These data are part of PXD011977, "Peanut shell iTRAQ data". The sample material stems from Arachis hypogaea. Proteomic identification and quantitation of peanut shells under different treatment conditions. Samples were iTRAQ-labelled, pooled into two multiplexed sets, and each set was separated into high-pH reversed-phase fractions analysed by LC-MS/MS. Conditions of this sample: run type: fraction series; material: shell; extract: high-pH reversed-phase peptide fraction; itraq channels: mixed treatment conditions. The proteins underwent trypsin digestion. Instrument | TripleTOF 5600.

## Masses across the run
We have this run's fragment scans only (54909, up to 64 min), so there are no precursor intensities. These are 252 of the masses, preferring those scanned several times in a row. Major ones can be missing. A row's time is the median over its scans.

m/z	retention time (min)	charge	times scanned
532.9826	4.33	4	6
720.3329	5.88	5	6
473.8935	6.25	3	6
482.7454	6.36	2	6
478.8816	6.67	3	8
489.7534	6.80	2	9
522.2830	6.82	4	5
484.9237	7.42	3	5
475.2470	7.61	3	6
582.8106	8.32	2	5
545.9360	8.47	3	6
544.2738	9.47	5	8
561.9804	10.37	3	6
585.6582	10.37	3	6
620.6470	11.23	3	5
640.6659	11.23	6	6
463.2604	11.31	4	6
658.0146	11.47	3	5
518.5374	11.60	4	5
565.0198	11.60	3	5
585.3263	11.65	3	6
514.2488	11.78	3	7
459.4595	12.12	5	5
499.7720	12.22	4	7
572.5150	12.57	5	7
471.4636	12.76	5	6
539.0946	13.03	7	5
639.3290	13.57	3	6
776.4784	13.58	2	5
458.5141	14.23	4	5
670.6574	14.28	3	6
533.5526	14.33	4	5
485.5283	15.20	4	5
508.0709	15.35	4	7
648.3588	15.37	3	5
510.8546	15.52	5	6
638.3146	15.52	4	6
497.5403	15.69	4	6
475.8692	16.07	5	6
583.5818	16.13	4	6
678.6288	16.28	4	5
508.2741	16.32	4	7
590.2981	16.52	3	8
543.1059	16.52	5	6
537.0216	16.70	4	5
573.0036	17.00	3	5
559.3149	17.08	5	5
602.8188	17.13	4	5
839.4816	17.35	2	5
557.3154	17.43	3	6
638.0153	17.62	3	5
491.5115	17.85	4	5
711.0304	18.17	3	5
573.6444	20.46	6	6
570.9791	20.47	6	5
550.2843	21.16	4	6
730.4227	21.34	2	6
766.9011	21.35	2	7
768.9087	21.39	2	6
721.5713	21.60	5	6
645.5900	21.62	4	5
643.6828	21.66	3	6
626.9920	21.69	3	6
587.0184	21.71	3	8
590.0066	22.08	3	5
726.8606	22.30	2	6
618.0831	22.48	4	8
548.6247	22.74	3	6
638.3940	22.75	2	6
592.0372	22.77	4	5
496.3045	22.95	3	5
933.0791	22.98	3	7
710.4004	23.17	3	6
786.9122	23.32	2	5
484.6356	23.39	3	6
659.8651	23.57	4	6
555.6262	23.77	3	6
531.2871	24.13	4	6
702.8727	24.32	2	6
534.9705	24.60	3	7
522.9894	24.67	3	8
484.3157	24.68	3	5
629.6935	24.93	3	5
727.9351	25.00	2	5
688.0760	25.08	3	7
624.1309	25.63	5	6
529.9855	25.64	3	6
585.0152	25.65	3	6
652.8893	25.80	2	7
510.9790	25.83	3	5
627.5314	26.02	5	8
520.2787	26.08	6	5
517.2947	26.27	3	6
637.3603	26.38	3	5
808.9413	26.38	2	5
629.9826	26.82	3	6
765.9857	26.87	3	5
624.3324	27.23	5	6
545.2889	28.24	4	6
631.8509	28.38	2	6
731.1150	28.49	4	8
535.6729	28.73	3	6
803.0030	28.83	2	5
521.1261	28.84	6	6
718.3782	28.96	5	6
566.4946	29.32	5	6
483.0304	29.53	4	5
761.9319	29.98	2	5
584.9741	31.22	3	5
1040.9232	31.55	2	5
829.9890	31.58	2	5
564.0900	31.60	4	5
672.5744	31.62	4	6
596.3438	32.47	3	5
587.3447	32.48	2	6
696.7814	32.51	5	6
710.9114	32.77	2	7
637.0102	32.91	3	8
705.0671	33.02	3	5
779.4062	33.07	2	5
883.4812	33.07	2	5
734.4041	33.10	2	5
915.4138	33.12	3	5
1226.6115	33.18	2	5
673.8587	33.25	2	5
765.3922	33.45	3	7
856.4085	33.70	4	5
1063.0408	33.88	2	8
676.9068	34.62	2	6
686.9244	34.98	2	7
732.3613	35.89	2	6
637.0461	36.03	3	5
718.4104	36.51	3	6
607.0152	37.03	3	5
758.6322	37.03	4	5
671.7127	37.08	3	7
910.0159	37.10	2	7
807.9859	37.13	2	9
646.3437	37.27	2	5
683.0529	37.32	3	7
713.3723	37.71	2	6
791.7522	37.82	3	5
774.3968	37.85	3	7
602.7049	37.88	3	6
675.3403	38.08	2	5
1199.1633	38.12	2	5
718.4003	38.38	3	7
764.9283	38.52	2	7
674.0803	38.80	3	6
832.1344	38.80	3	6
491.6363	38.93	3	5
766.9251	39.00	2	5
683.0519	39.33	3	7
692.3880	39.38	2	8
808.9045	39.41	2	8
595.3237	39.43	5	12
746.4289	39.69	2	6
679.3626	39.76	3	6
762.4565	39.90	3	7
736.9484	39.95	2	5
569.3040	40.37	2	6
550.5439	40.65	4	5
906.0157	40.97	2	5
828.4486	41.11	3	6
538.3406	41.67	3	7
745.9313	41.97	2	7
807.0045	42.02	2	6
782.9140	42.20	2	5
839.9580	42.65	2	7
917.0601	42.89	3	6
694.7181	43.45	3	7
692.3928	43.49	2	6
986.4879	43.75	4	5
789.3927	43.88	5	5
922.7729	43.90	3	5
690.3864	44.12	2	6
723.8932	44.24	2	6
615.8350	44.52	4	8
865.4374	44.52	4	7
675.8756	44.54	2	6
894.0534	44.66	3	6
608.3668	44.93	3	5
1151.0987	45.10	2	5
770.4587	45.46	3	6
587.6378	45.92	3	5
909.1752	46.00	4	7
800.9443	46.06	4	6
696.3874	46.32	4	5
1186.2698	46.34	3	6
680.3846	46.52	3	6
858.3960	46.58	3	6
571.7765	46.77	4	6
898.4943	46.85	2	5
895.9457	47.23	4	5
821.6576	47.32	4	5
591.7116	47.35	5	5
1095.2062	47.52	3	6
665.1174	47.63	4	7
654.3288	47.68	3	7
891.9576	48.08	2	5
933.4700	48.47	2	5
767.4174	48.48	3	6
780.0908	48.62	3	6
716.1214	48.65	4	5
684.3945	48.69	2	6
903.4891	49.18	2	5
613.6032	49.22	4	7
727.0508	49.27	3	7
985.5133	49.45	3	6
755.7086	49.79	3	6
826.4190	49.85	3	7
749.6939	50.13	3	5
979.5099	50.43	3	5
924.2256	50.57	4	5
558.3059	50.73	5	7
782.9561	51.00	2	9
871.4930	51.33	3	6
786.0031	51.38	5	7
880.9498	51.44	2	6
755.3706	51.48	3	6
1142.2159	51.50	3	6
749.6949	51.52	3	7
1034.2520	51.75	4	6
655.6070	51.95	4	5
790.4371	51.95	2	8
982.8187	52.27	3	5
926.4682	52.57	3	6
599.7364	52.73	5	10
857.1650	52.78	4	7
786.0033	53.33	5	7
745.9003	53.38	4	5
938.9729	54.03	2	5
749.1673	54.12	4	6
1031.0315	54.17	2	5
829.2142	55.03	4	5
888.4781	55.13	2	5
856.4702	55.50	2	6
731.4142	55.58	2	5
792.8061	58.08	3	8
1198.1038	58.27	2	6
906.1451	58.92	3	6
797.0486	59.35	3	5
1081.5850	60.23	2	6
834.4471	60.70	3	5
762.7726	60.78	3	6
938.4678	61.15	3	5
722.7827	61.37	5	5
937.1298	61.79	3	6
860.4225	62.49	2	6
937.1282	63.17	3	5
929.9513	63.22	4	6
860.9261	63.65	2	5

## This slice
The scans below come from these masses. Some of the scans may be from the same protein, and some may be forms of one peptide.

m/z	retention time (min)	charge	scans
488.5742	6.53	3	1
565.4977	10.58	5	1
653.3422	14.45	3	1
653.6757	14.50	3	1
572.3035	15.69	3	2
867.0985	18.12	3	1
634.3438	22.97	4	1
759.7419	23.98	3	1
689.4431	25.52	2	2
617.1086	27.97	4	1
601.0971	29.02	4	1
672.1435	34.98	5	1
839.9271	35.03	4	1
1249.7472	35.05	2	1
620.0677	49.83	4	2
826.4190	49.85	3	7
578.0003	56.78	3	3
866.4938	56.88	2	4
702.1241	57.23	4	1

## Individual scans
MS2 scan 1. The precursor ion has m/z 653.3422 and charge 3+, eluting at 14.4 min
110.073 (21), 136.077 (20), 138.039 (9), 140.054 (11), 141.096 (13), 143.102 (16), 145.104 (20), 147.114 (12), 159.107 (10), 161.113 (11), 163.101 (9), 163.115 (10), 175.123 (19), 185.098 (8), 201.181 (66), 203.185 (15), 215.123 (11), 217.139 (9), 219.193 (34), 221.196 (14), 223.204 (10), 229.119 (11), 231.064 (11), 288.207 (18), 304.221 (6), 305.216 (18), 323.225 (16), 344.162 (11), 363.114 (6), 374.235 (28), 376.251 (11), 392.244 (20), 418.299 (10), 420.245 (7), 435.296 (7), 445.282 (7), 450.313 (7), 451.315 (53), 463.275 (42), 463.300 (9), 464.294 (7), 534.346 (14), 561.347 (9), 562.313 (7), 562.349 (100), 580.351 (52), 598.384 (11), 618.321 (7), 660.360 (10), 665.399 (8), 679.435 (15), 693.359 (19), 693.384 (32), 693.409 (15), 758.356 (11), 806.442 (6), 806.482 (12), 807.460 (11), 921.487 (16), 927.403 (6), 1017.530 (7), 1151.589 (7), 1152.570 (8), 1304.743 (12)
Best hit: [+304.2054]-SAVMIDDDQVEK[+304.2054]
Probability: 99%
Protein: 50S ribosomal protein L31 (Ahy_B06g086144, A0A444YWV5)
Peak assignments: 392.244 b1+, 451.315 y1+, 463.275 b2+, 534.346 a3+, 562.349 b3+, 580.351 y2+, 679.435 y3+, 693.384 b4+, 806.482 b5+, 921.487 b6+, 1152.570 y7+

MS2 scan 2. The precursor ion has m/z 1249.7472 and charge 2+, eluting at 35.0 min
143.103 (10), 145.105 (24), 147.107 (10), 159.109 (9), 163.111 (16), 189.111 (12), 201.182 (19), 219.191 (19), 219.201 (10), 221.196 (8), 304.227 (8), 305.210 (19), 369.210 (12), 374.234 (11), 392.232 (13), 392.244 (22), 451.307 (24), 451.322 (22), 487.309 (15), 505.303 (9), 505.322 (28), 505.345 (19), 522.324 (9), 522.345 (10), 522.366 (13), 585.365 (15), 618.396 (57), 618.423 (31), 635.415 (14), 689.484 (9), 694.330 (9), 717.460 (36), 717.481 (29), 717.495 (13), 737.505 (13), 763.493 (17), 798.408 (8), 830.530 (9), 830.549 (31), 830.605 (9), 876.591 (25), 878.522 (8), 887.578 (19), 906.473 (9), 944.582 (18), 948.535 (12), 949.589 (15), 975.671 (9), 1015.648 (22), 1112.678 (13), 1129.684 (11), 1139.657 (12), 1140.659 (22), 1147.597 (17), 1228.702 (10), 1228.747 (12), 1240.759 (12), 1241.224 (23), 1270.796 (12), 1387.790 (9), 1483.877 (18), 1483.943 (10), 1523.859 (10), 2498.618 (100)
Best hit: [+304.2054]-SILVLGGAGGVGTHVIQLAK[+304.2054]
Probability: 99%
Protein: Enoyl reductase (ER) domain-containing protein (Ahy_B06g085054, A0A444YTE4)
Peak assignments: 305.210 whole tag, 392.244 b1+, 451.322 y1+, 487.309 b2-H2O+, 505.322 b2+, 522.345 y2+, 618.423 b3+, 689.484 a4+, 717.481 b4+, 763.493 y4+, 830.549 b5+, 876.591 y5+, 887.578 b6+, 1015.648 b8+, 1129.684 b10+, 1228.747 b11+, 1240.759 precursor-H2O++, 1241.224 precursor-NH3++, 1270.796 y9+, 1483.877 y12+, 1523.859 b14+

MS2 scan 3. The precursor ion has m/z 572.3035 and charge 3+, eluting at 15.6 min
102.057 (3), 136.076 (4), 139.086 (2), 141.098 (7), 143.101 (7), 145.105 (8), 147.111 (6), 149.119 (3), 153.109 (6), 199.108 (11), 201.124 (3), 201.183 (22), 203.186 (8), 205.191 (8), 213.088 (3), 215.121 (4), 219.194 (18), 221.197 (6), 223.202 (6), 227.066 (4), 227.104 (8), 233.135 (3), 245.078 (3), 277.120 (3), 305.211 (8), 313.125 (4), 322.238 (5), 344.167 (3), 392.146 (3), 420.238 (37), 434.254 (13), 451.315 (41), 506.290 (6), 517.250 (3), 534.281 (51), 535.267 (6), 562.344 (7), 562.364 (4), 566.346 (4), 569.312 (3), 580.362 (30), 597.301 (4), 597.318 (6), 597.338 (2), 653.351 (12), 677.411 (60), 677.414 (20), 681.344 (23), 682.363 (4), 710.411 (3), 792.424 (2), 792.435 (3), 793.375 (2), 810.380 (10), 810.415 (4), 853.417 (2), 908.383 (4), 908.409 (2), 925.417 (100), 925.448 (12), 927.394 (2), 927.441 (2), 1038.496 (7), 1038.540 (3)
Best hit: [+304.2054]-DNFEDLPEK[+304.2054]
Probability: 99%
Protein: Enoyl reductase (ER) domain-containing protein (Ahy_B06g085054, A0A444YTE4)
Peak assignments: 199.108 int. PE-CO, 227.104 int. PE, 305.211 whole tag, 392.146 int. FED, 420.238 b1+, 451.315 y1+, 506.290 a2+, 517.250 b2-NH3+, 534.281 b2+, 562.344 y2-H2O+, 580.362 y2+, 653.351 a3+, 677.414 y3+, 681.344 b3+, 793.375 b4-NH3+, 810.380 b4+, 908.383 b5-NH3+, 925.417 b5+, 1038.496 b6+

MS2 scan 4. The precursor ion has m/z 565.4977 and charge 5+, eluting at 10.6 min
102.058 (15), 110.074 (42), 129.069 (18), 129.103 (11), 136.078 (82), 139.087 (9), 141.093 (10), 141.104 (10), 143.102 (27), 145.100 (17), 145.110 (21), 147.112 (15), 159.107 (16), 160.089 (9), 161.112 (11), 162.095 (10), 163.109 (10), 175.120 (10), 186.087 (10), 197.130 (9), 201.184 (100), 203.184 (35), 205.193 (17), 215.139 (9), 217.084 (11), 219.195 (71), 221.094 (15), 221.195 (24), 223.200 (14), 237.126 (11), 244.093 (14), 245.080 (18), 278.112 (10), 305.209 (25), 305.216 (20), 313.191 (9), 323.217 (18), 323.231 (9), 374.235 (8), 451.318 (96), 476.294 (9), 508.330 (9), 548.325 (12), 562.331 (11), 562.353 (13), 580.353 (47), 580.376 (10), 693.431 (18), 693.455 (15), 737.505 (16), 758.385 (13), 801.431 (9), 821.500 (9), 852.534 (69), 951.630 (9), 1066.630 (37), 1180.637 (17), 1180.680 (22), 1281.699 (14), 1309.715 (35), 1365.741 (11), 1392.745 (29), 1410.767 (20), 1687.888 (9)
Best hit: [+304.2054]-K[+304.2054]DVDNETYGGADEQLEK[+304.2054]
Probability: 99%
Protein: SKI-interacting protein SKIP SNW domain-containing protein (Ahy_B05g074755, A0A444YZQ5)
Peak assignments: 136.078 imm(Y), 186.087 int. GGA, 244.093 int. GAD, 278.112 int. YGG, 305.209 whole tag, 451.318 y1+, 562.353 y2-H2O+, 580.353 y2+, 693.455 y3+, 737.505 b1+, 821.500 y4+, 852.534 b2+, 1066.630 b4+, 1180.680 b5+, 1309.715 b6+, 1392.745 b7-H2O+, 1410.767 b7+, 1687.888 b10+

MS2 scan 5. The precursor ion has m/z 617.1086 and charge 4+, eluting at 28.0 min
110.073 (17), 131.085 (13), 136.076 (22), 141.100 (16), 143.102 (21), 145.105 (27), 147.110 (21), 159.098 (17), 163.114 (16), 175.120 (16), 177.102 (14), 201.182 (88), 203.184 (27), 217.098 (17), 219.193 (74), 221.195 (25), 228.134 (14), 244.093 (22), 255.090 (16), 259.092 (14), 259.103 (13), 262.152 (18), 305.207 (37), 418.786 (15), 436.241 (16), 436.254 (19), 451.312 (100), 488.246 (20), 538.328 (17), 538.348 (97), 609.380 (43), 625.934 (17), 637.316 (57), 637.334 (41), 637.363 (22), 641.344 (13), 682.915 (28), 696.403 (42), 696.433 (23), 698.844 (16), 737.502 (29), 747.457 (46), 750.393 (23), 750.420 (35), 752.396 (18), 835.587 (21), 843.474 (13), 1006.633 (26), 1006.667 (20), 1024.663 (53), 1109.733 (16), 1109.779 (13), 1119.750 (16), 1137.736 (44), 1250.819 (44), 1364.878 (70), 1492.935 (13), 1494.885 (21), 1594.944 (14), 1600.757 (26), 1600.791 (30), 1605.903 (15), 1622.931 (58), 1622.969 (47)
Best hit: [+304.2054]-K[+304.2054]VTSILNEEFSASK[+304.2054]
Probability: 99%
Protein: 2-oxoglutarate dehydrogenase, mitochondrial (Ahy_A04g017206, A0A445DAD3)
Peak assignments: 418.786 b2++, 451.312 y1+, 538.348 y2+, 609.380 y3+, 696.433 y4+, 737.502 b1+, 747.457 b8++, 843.474 y5+, 1006.667 b4-H2O+, 1024.663 b4+, 1119.750 b5-H2O+, 1137.736 b5+, 1250.819 b6+, 1364.878 b7+, 1594.944 a9+, 1605.903 b9-NH3+, 1622.969 b9+

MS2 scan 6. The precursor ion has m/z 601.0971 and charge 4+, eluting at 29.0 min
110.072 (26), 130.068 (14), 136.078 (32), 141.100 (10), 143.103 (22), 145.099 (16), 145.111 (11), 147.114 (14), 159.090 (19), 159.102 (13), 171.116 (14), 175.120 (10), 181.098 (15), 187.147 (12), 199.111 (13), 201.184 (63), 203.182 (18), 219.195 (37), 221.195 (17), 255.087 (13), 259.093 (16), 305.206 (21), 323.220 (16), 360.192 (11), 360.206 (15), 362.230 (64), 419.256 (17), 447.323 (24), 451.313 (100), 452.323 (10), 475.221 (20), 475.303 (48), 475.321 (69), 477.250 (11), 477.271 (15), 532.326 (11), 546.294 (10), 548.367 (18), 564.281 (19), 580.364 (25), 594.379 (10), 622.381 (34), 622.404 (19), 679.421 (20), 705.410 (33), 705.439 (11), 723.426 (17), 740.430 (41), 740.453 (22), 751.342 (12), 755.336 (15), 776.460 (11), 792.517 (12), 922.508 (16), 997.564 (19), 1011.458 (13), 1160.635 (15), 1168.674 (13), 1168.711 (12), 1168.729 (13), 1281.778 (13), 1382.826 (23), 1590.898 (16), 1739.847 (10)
Best hit: [+304.2054]-GLFTAQPTLSTLYRPK[+304.2054]
Probability: 99%
Protein: SKI-interacting protein SKIP SNW domain-containing protein (Ahy_B05g074755, A0A444YZQ5)
Peak assignments: 136.078 imm(Y), 362.230 b1+, 447.323 a2+, 451.313 y1+, 475.321 b2+, 532.326 y6-H2O++, 548.367 y2+, 594.379 a3+, 622.381 b3+, 705.410 b4-H2O+, 723.426 b4+, 740.453 y10++, 776.460 b5-H2O+, 922.508 b6+, 1168.711 y7+, 1281.778 y8+, 1382.826 y9+, 1590.898 y11-NH3+

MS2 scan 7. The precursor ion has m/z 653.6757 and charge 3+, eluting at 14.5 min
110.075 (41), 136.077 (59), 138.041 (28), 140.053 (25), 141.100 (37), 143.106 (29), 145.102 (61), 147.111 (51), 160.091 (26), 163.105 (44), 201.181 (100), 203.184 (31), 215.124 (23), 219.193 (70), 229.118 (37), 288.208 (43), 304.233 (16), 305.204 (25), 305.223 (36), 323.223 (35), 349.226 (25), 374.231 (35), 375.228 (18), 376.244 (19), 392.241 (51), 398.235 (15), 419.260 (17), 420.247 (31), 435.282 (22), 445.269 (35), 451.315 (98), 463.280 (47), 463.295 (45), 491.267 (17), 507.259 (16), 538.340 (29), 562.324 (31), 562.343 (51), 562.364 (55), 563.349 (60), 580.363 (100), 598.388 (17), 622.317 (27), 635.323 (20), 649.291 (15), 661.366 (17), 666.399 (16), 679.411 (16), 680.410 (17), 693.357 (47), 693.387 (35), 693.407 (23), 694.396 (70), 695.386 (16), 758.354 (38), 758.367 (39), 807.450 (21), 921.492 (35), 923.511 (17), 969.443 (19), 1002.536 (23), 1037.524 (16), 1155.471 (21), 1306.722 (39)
Best hit: [+304.2054]-SAVMIDDDQVEK[+304.2054] isolated at M+1
Probability: 99%
Protein: 50S ribosomal protein L31 (Ahy_B06g086144, A0A444YWV5)
Peak assignments: 392.241 b1+, 435.282 a2+, 445.269 b2-H2O+, 451.315 y1+, 463.280 b2+, 562.343 b3+, 563.349 b3+ isotope, 580.363 y2+, 679.411 y3+, 680.410 y3+ isotope, 693.387 b4+, 694.396 b4+ isotope, 921.492 b6+, 1037.524 y6+

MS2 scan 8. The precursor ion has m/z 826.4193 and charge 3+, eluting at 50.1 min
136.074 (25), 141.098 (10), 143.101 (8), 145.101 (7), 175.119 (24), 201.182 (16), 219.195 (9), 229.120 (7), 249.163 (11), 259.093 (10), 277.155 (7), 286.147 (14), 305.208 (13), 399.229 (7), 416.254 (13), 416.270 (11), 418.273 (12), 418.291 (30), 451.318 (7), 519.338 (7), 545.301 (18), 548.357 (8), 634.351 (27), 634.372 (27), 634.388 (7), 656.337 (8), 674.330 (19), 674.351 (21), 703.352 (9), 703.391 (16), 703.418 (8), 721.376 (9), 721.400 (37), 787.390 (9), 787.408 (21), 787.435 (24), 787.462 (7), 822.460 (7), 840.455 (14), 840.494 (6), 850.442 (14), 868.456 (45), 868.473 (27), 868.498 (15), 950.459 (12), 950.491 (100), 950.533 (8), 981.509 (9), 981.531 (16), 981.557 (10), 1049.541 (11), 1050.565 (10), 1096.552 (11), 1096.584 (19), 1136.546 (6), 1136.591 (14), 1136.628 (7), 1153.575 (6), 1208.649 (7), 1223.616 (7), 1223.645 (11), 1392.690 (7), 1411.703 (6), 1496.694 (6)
Best hit: [+304.2054]-LTDSFLDGTSSVYLEELQR
Probability: 99%
Protein: 2-oxoglutarate dehydrogenase, mitochondrial (Ahy_A04g017206, A0A445DAD3)
Peak assignments: 136.074 imm(Y), 175.119 y1+, 229.120 int. LD, 259.093 int. EE, 277.155 int. YL, 286.147 y2-NH3+, 399.229 y3-NH3+, 416.254 y3+, 418.291 b1+, 519.338 b2+, 545.301 y4+, 634.372 b3+, 656.337 y5-H2O+, 674.351 y5+, 703.391 b4-H2O+, 721.400 b4+, 787.435 y6+, 868.473 b5+, 950.491 y7+, 981.557 b6+, 1096.584 b7+, 1136.591 y9+, 1223.616 y10+, 1496.694 y13+

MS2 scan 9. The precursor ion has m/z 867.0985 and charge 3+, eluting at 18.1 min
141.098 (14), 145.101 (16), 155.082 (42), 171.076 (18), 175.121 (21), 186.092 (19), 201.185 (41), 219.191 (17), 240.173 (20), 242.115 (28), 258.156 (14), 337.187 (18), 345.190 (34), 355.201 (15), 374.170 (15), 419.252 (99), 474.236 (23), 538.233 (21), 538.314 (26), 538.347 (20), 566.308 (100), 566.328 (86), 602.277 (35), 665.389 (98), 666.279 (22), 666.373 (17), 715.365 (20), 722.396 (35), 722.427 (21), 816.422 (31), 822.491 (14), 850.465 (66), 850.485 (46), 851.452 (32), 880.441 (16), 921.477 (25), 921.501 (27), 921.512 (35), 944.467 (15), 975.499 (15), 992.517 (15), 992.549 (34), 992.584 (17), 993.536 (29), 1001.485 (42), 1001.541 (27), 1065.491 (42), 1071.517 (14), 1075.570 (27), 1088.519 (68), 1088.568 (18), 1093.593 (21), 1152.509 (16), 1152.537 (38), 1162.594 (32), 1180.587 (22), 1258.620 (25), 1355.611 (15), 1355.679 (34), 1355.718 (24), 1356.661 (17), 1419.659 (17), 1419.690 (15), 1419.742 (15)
Best hit: [+304.2054]-NFVGQAATSPGISGQTIQESM[+15.9949]R
Probability: 99%
Protein: 2-oxoglutarate dehydrogenase, mitochondrial (Ahy_A04g017206, A0A445DAD3)
Peak assignments: 175.121 y1+, 242.115 int. SPG, 258.156 y2-CH4SO+, 345.190 y3-CH4SO+, 374.170 int. SGQT, 419.252 b1+, 538.233 y4+, 566.328 b2+, 665.389 b3+, 666.279 y5+, 722.427 b4+, 816.422 y7-CH4SO+, 850.465 b5+, 921.512 b6+, 992.549 b7+, 1065.491 y9+, 1075.570 b8-H2O+, 1093.593 b8+, 1152.537 y10+, 1162.594 b9-H2O+, 1419.690 y13+

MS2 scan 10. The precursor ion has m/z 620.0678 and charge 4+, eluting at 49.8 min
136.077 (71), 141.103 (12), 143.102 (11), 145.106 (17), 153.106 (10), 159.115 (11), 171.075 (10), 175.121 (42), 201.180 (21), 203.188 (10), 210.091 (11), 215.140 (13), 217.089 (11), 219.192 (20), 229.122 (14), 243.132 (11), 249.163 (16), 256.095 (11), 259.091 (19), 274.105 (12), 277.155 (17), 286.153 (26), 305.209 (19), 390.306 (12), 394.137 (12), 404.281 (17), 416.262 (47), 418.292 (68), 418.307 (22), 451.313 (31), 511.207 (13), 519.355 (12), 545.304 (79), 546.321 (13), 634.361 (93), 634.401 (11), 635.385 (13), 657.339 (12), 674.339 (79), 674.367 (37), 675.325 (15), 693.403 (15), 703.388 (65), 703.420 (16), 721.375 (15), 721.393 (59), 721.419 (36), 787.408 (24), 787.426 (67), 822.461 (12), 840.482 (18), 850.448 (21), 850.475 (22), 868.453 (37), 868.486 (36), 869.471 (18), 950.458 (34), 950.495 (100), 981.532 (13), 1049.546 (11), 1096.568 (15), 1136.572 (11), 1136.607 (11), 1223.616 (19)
Same neutral mass as scan 8, at another charge and at about the same time. Recurring here: that scan's y1+, y3+, y4+, y5+, y6+, y7+, y9+ and y10+.
Best hit: [+304.2054]-LTDSFLDGTSSVYLEELQR
Probability: 99%
Protein: 2-oxoglutarate dehydrogenase, mitochondrial (Ahy_A04g017206, A0A445DAD3)
Peak assignments: 136.077 imm(Y), 175.121 y1+, 243.132 int. LE, 259.091 int. EE, 277.155 int. YL, 286.153 y2-NH3+, 305.209 whole tag, 390.306 a1+, 416.262 y3+, 418.292 b1+, 519.355 b2+, 545.304 y4+, 634.361 b3+, 674.339 y5+, 693.403 a4+, 703.388 b4-H2O+, 721.393 b4+, 787.426 y6+, 850.448 b5-H2O+, 868.486 b5+, 950.495 y7+, 981.532 b6+, 1049.546 y8+, 1096.568 b7+, 1136.607 y9+, 1223.616 y10+

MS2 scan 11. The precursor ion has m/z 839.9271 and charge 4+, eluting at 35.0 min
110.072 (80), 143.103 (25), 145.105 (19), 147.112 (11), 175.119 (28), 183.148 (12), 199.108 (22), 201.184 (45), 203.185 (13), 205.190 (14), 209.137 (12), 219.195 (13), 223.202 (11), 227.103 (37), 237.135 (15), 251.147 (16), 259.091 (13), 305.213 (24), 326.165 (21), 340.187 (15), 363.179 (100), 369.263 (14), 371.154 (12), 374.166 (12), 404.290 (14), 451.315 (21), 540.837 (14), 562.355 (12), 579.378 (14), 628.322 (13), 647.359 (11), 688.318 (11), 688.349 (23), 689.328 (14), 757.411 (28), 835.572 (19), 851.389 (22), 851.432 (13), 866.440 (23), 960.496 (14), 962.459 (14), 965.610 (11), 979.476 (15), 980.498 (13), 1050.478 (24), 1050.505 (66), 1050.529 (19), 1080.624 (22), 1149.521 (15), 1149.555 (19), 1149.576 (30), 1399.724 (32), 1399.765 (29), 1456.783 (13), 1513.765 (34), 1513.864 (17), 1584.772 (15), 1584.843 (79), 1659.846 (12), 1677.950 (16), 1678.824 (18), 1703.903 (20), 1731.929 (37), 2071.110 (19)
Best hit: [+304.2054]-K[+304.2054]VEDFGDGGAFPEIHVAQYPLDMGR
Probability: 99%
Protein: SKI-interacting protein SKIP SNW domain-containing protein (Ahy_B05g074755, A0A444YZQ5)
Peak assignments: 110.072 imm(H), 175.119 y1+, 199.108 int. PE-CO, 227.103 int. PE, 237.135 int. HV, 305.213 whole tag, 340.187 int. PEI, 363.179 y3+, 369.263 b1++, 540.837 b4++, 688.349 y6+, 757.411 b9++, 960.496 b21+++, 962.459 y8-NH3+, 965.610 b3+, 979.476 y8+, 1050.505 y9+, 1149.576 y10+, 1399.724 y12+, 1399.765 b7+, 1456.783 b8+, 1584.843 b10+, 1731.929 b11+, 2071.110 b14+

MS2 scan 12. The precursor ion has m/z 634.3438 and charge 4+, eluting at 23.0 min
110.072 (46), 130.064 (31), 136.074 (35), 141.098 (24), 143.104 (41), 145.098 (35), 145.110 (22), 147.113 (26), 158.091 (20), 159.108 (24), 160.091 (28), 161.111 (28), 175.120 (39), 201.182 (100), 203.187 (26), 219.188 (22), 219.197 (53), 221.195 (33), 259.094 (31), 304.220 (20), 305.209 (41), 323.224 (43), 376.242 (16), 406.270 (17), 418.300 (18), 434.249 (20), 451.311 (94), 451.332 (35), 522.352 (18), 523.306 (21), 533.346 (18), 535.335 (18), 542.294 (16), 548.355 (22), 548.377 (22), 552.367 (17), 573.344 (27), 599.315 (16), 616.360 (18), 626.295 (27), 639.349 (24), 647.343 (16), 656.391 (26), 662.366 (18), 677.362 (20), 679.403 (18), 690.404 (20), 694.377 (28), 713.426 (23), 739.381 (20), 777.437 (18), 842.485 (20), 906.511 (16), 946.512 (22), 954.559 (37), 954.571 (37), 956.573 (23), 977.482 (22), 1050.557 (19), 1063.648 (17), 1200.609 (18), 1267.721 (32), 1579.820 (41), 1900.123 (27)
Best hit: unknown

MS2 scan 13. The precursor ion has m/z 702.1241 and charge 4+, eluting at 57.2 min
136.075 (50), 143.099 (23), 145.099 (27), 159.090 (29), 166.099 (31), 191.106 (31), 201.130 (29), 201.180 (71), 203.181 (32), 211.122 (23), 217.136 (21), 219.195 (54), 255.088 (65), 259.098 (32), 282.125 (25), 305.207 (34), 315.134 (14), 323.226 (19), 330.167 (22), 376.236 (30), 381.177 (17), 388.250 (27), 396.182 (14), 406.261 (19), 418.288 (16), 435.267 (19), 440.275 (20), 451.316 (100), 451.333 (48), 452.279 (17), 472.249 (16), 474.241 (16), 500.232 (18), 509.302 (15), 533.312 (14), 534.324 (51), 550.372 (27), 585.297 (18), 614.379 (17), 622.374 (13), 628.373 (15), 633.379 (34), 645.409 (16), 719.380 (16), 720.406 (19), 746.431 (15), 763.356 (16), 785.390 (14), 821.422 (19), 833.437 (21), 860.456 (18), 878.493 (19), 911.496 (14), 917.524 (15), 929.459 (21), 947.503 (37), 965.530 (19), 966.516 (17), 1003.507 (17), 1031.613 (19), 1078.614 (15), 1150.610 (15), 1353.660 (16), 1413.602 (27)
Best hit: [+304.2054]-TQVSTGSIALMAESELADFVK[+304.2054]
Probability: 90%
Protein: Uncharacterized protein (Ahy_A07g033632, A0A445C9R5)
Peak assignments: 406.261 b1+, 451.316 y1+, 534.324 b2+, 633.379 b3+, 720.406 b4+, 878.493 b6+, 947.503 b7-H2O+, 965.530 b7+, 1078.614 b8+

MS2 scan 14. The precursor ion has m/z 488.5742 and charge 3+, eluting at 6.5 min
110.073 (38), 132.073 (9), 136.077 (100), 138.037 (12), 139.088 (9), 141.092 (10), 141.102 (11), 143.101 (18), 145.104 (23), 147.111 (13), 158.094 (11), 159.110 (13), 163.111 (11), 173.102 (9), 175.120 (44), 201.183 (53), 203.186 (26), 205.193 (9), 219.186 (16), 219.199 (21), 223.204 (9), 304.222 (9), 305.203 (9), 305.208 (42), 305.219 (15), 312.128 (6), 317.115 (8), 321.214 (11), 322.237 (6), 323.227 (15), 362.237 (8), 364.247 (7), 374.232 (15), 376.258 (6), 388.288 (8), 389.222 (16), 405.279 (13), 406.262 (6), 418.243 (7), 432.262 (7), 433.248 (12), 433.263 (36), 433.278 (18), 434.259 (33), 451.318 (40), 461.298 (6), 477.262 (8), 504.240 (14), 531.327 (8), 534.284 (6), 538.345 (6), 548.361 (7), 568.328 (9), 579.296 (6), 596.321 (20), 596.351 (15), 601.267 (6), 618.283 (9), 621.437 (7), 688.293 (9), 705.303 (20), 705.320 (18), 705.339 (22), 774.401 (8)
Best hit: [+304.2054]-QYYSNDVDR
Probability: 90%
Protein: 2-oxoglutarate dehydrogenase, mitochondrial (Ahy_A04g017206, A0A445DAD3)
Peak assignments: 136.077 imm(Y), 158.094 y1-NH3+, 175.120 y1+, 389.222 y3+, 405.279 a1+, 433.278 b1+, 504.240 y4+, 568.328 a2+, 601.267 y5-NH3+, 618.283 y5+, 688.293 y6-NH3+, 705.320 y6+

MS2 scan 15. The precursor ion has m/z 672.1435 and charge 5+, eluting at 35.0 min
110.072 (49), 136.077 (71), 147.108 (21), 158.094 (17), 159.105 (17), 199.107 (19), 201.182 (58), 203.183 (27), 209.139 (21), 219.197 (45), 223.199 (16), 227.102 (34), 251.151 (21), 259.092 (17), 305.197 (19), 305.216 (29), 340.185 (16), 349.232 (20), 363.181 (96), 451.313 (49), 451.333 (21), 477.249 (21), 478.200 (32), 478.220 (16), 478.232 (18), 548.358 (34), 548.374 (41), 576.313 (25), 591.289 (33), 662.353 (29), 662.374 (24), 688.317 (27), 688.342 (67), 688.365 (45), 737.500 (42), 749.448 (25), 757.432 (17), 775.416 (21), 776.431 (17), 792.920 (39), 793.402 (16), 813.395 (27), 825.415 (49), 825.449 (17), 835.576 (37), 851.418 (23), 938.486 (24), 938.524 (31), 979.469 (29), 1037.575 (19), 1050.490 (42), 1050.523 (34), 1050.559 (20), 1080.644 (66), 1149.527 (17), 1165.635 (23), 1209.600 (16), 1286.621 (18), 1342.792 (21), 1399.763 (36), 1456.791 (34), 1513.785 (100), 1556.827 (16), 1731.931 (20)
Same neutral mass as scan 11, at another charge and at about the same time. Recurring here: that scan's b7+, b8+, b11+, y3+, y6+, y8+ and y9+.
Best hit: [+304.2054]-K[+304.2054]VEDFGDGGAFPEIHVAQYPLDMGR
Probability: 99%
Protein: SKI-interacting protein SKIP SNW domain-containing protein (Ahy_B05g074755, A0A444YZQ5)
Peak assignments: 110.072 imm(H), 136.077 imm(Y), 158.094 y1-NH3+, 199.107 int. PE-CO, 227.102 int. PE, 251.151 int. IH, 340.185 int. PEI, 363.181 y3+, 478.200 y4+, 576.313 int. PEIHV, 591.289 y5+, 688.342 y6+, 737.500 b1+, 792.920 b10++, 813.395 y14++, 851.418 y7+, 979.469 y8+, 1050.490 y9+, 1080.644 b4+, 1286.621 y11+, 1399.763 b7+, 1456.791 b8+, 1513.785 b9+, 1731.931 b11+

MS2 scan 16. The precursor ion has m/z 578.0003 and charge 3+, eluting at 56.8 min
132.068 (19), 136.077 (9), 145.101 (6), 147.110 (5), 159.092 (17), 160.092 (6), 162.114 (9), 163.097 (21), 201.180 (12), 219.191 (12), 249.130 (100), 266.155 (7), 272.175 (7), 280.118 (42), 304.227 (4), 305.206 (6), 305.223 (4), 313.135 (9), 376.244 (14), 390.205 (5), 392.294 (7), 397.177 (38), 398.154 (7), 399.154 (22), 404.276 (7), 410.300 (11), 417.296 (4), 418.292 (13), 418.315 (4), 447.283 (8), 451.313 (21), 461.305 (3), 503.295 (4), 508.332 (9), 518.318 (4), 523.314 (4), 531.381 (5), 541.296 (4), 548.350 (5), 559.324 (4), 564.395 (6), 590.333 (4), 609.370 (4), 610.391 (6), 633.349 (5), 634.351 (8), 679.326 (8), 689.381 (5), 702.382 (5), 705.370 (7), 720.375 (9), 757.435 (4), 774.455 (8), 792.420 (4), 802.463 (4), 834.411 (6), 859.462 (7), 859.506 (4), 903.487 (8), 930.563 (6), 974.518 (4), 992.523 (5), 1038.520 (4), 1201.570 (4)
Best hit: [+304.2054]-LLQDVGLWISQR
Probability: 90%
Protein: ATP-dependent 6-phosphofructokinase (PFK, A0A445BU22)
Peak assignments: 159.092 imm(W), 390.205 y3+, 418.292 b1+, 503.295 y4+, 531.381 b2+, 689.381 y5+, 757.435 b4-NH3+, 774.455 b4+, 802.463 y6+, 859.462 y7+, 930.563 b6+

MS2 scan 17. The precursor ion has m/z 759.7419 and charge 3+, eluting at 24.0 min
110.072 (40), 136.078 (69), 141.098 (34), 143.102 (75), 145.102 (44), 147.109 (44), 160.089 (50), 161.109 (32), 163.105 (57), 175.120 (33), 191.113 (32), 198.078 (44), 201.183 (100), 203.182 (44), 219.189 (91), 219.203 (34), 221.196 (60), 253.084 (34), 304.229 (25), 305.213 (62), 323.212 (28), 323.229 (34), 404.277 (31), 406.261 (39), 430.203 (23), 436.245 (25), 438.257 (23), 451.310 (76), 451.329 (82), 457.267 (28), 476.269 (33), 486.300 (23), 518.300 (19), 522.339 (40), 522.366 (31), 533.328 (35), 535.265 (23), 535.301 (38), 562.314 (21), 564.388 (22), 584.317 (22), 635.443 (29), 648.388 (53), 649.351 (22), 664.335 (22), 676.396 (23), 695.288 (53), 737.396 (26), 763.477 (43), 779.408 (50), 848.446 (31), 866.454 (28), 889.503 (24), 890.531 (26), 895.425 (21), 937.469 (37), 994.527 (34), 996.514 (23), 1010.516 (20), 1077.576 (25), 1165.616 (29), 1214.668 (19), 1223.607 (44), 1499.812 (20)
Best hit: [+304.2054]-TELMSAGTQYQQLAK[+304.2054]
Probability: 99%
Protein: RGS1-HXK1-interacting protein 1 (Ahy_B04g070547, A0A444ZHK6)
Peak assignments: 136.078 imm(Y), 305.213 whole tag, 406.261 b1+, 451.310 y1+, 522.366 y2+, 535.301 b2+, 635.443 y3+, 648.388 b3+, 848.446 b5-H2O+, 866.454 b5+, 994.527 b7+, 1077.576 b8-H2O+, 1223.607 b9+

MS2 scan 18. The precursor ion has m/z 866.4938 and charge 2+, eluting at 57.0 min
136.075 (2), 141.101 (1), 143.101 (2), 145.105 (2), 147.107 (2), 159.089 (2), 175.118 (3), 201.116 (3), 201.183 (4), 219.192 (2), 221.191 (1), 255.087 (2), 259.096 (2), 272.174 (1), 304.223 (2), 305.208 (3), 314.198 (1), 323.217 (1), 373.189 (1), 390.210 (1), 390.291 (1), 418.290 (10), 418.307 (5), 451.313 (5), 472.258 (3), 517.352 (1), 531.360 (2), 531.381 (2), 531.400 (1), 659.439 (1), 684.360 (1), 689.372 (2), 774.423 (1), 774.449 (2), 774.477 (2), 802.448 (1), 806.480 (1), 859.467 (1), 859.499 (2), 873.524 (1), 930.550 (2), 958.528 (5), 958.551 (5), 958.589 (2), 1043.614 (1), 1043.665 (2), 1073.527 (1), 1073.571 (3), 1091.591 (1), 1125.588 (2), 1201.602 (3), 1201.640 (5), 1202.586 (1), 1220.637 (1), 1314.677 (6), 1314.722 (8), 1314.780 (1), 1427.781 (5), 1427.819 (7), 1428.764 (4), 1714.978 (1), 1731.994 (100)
The same neutral mass as scan 16, in a different charge state and at about the same time. Shared peaks include scan 16's b1+, b2+, b6+, y3+, y5+, y6+ and y7+.
Best hit: [+304.2054]-LLQDVGLWISQR
Probability: 99%
Protein: ATP-dependent 6-phosphofructokinase (PFK, A0A445BU22)
Peak assignments: 159.089 imm(W), 175.118 y1+, 373.189 y3-NH3+, 390.210 y3+, 418.290 b1+, 531.381 b2+, 659.439 b3+, 689.372 y5+, 774.477 b4+, 802.448 y6+, 859.467 y7+, 873.524 b5+, 930.550 b6+, 958.551 y8+, 1073.571 y9+, 1201.640 y10+, 1314.722 y11+, 1731.994 precursor+

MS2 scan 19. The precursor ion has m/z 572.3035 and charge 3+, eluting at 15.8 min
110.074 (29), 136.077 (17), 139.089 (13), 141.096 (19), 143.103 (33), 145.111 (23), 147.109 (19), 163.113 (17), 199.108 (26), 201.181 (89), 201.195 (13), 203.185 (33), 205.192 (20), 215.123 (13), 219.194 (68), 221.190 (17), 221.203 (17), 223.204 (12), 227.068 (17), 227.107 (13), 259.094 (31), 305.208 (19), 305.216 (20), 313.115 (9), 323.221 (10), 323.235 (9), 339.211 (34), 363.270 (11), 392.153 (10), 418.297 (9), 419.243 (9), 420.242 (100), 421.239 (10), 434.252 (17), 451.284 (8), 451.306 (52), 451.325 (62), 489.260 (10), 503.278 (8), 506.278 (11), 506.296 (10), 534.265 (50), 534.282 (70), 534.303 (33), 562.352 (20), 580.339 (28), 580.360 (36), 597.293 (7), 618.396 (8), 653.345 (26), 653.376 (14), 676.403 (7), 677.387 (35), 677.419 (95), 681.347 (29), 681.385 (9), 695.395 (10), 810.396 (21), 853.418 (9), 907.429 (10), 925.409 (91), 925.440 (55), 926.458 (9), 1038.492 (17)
Same precursor as scan 3 and at about the same time. The peaks in common include scan 3's b2+, b3+, b4+, b5+, b6+, y1+, y2+ and y3+.
Best hit: [+304.2054]-DNFEDLPEK[+304.2054]
Probability: 99%
Protein: Enoyl reductase (ER) domain-containing protein (Ahy_B06g085054, A0A444YTE4)
Peak assignments: 339.211 y3++, 420.242 b1+, 451.325 y1+, 506.296 a2+, 534.282 b2+, 562.352 y2-H2O+, 580.360 y2+, 653.345 a3+, 677.419 y3+, 681.347 b3+, 810.396 b4+, 925.409 b5+, 1038.492 b6+

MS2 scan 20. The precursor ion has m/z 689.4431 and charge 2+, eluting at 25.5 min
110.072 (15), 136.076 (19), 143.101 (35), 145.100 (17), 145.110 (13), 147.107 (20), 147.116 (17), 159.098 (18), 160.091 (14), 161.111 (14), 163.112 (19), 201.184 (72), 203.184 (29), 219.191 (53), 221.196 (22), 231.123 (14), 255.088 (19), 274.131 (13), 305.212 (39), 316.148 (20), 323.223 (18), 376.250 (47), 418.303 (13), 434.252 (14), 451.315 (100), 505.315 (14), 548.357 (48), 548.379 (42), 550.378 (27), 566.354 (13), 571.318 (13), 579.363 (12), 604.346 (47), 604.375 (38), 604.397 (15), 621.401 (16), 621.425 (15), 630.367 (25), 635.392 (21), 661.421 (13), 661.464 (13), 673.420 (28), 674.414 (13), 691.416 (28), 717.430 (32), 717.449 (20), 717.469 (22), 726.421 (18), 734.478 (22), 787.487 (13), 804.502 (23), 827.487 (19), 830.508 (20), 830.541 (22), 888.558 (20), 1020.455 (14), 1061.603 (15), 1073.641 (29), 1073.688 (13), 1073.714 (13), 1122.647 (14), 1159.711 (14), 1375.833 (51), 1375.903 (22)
Best hit: [+304.2054]-ALDLIPK[+304.2054]
Probability: 90%
Protein: Fructose-1,6-bisphosphatase, cytosolic (Ahy_A05g021850, A0A444YX51)
Peak assignments: 376.250 b1+, 451.315 y1+, 548.379 y2+, 604.375 b3+, 661.464 y3+, 717.449 b4+, 830.541 b5+

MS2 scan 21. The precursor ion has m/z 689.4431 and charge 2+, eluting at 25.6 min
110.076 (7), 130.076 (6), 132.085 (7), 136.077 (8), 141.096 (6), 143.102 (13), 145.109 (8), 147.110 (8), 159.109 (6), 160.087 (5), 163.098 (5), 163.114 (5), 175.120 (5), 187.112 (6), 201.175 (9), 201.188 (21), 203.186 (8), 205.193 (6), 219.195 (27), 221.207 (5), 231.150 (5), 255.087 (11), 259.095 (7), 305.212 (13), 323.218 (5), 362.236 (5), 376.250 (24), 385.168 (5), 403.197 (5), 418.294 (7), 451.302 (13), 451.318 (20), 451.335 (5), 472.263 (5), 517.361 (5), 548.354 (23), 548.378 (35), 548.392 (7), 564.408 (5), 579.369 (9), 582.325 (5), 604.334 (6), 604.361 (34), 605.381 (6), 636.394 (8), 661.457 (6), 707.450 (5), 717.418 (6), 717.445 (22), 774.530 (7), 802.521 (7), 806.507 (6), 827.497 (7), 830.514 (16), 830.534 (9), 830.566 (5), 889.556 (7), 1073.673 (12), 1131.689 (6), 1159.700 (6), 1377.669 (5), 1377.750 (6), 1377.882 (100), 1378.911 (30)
The same precursor as scan 20 and at about the same time. Recurring here: scan 20's b1+, b3+, b4+, b5+, y1+, y2+ and y3+.
Best hit: [+304.2054]-ALDLIPK[+304.2054]
Probability: 99%
Protein: Fructose-1,6-bisphosphatase, cytosolic (Ahy_A05g021850, A0A444YX51)
Peak assignments: 305.212 whole tag, 376.250 b1+, 451.318 y1+, 548.378 y2+, 604.361 b3+, 661.457 y3+, 717.445 b4+, 774.530 y4+, 830.534 b5+, 889.556 y5+

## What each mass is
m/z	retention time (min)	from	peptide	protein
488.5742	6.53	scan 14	[+304.2054]-QYYSNDVDR	2-oxoglutarate dehydrogenase, mitochondrial (A0A445DAD3)
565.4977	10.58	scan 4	[+304.2054]-K[+304.2054]DVDNETYGGADEQLEK[+304.2054]	SKI-interacting protein SKIP SNW domain-containing protein (A0A444YZQ5)
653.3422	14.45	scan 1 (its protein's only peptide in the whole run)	[+304.2054]-SAVMIDDDQVEK[+304.2054]	50S ribosomal protein L31 (A0A444YWV5) (rests on one peptide)
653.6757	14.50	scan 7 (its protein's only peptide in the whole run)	[+304.2054]-SAVMIDDDQVEK[+304.2054] isolated at M+1	50S ribosomal protein L31 (A0A444YWV5) (rests on one peptide)
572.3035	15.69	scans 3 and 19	[+304.2054]-DNFEDLPEK[+304.2054]	Enoyl reductase (ER) domain-containing protein (A0A444YTE4)
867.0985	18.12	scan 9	[+304.2054]-NFVGQAATSPGISGQTIQESM[+15.9949]R	2-oxoglutarate dehydrogenase, mitochondrial (A0A445DAD3)
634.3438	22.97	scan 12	not assigned	-
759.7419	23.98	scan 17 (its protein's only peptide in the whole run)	[+304.2054]-TELMSAGTQYQQLAK[+304.2054]	RGS1-HXK1-interacting protein 1 (A0A444ZHK6) (rests on one peptide)
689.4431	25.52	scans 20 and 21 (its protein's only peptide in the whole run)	[+304.2054]-ALDLIPK[+304.2054]	Fructose-1,6-bisphosphatase, cytosolic (A0A444YX51) (rests on one peptide)
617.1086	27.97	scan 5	[+304.2054]-K[+304.2054]VTSILNEEFSASK[+304.2054]	2-oxoglutarate dehydrogenase, mitochondrial (A0A445DAD3)
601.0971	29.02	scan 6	[+304.2054]-GLFTAQPTLSTLYRPK[+304.2054]	SKI-interacting protein SKIP SNW domain-containing protein (A0A444YZQ5)
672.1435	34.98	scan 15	[+304.2054]-K[+304.2054]VEDFGDGGAFPEIHVAQYPLDMGR	SKI-interacting protein SKIP SNW domain-containing protein (A0A444YZQ5)
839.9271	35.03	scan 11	[+304.2054]-K[+304.2054]VEDFGDGGAFPEIHVAQYPLDMGR	SKI-interacting protein SKIP SNW domain-containing protein (A0A444YZQ5)
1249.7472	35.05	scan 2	[+304.2054]-SILVLGGAGGVGTHVIQLAK[+304.2054]	Enoyl reductase (ER) domain-containing protein (A0A444YTE4)
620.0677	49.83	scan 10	[+304.2054]-LTDSFLDGTSSVYLEELQR	2-oxoglutarate dehydrogenase, mitochondrial (A0A445DAD3)
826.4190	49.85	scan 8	[+304.2054]-LTDSFLDGTSSVYLEELQR	2-oxoglutarate dehydrogenase, mitochondrial (A0A445DAD3)
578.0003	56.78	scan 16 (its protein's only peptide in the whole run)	[+304.2054]-LLQDVGLWISQR	PFK (rests on one peptide)
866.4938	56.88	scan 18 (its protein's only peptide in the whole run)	[+304.2054]-LLQDVGLWISQR	PFK (rests on one peptide)
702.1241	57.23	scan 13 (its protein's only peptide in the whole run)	[+304.2054]-TQVSTGSIALMAESELADFVK[+304.2054]	Uncharacterized protein (A0A445C9R5) (rests on one peptide)

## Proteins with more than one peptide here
- Scans 2, 3 and 19: 2 peptides of Enoyl reductase (ER) domain-containing protein (Ahy_B06g085054, A0A444YTE4). These scans cover residues 161-180 and 214-222 of its 318 residues.
- Scans 4, 6, 11 and 15: 3 peptides of SKI-interacting protein SKIP SNW domain-containing protein (Ahy_B05g074755, A0A444YZQ5). These scans cover residues 92-116 and 517-549 of its 639 residues.
- Scans 5, 8, 9, 10 and 14: 4 peptides of 2-oxoglutarate dehydrogenase, mitochondrial (Ahy_A04g017206, A0A445DAD3). These scans cover residues 71-89, 108-129, 390-398 and 559-572 of its 1051 residues.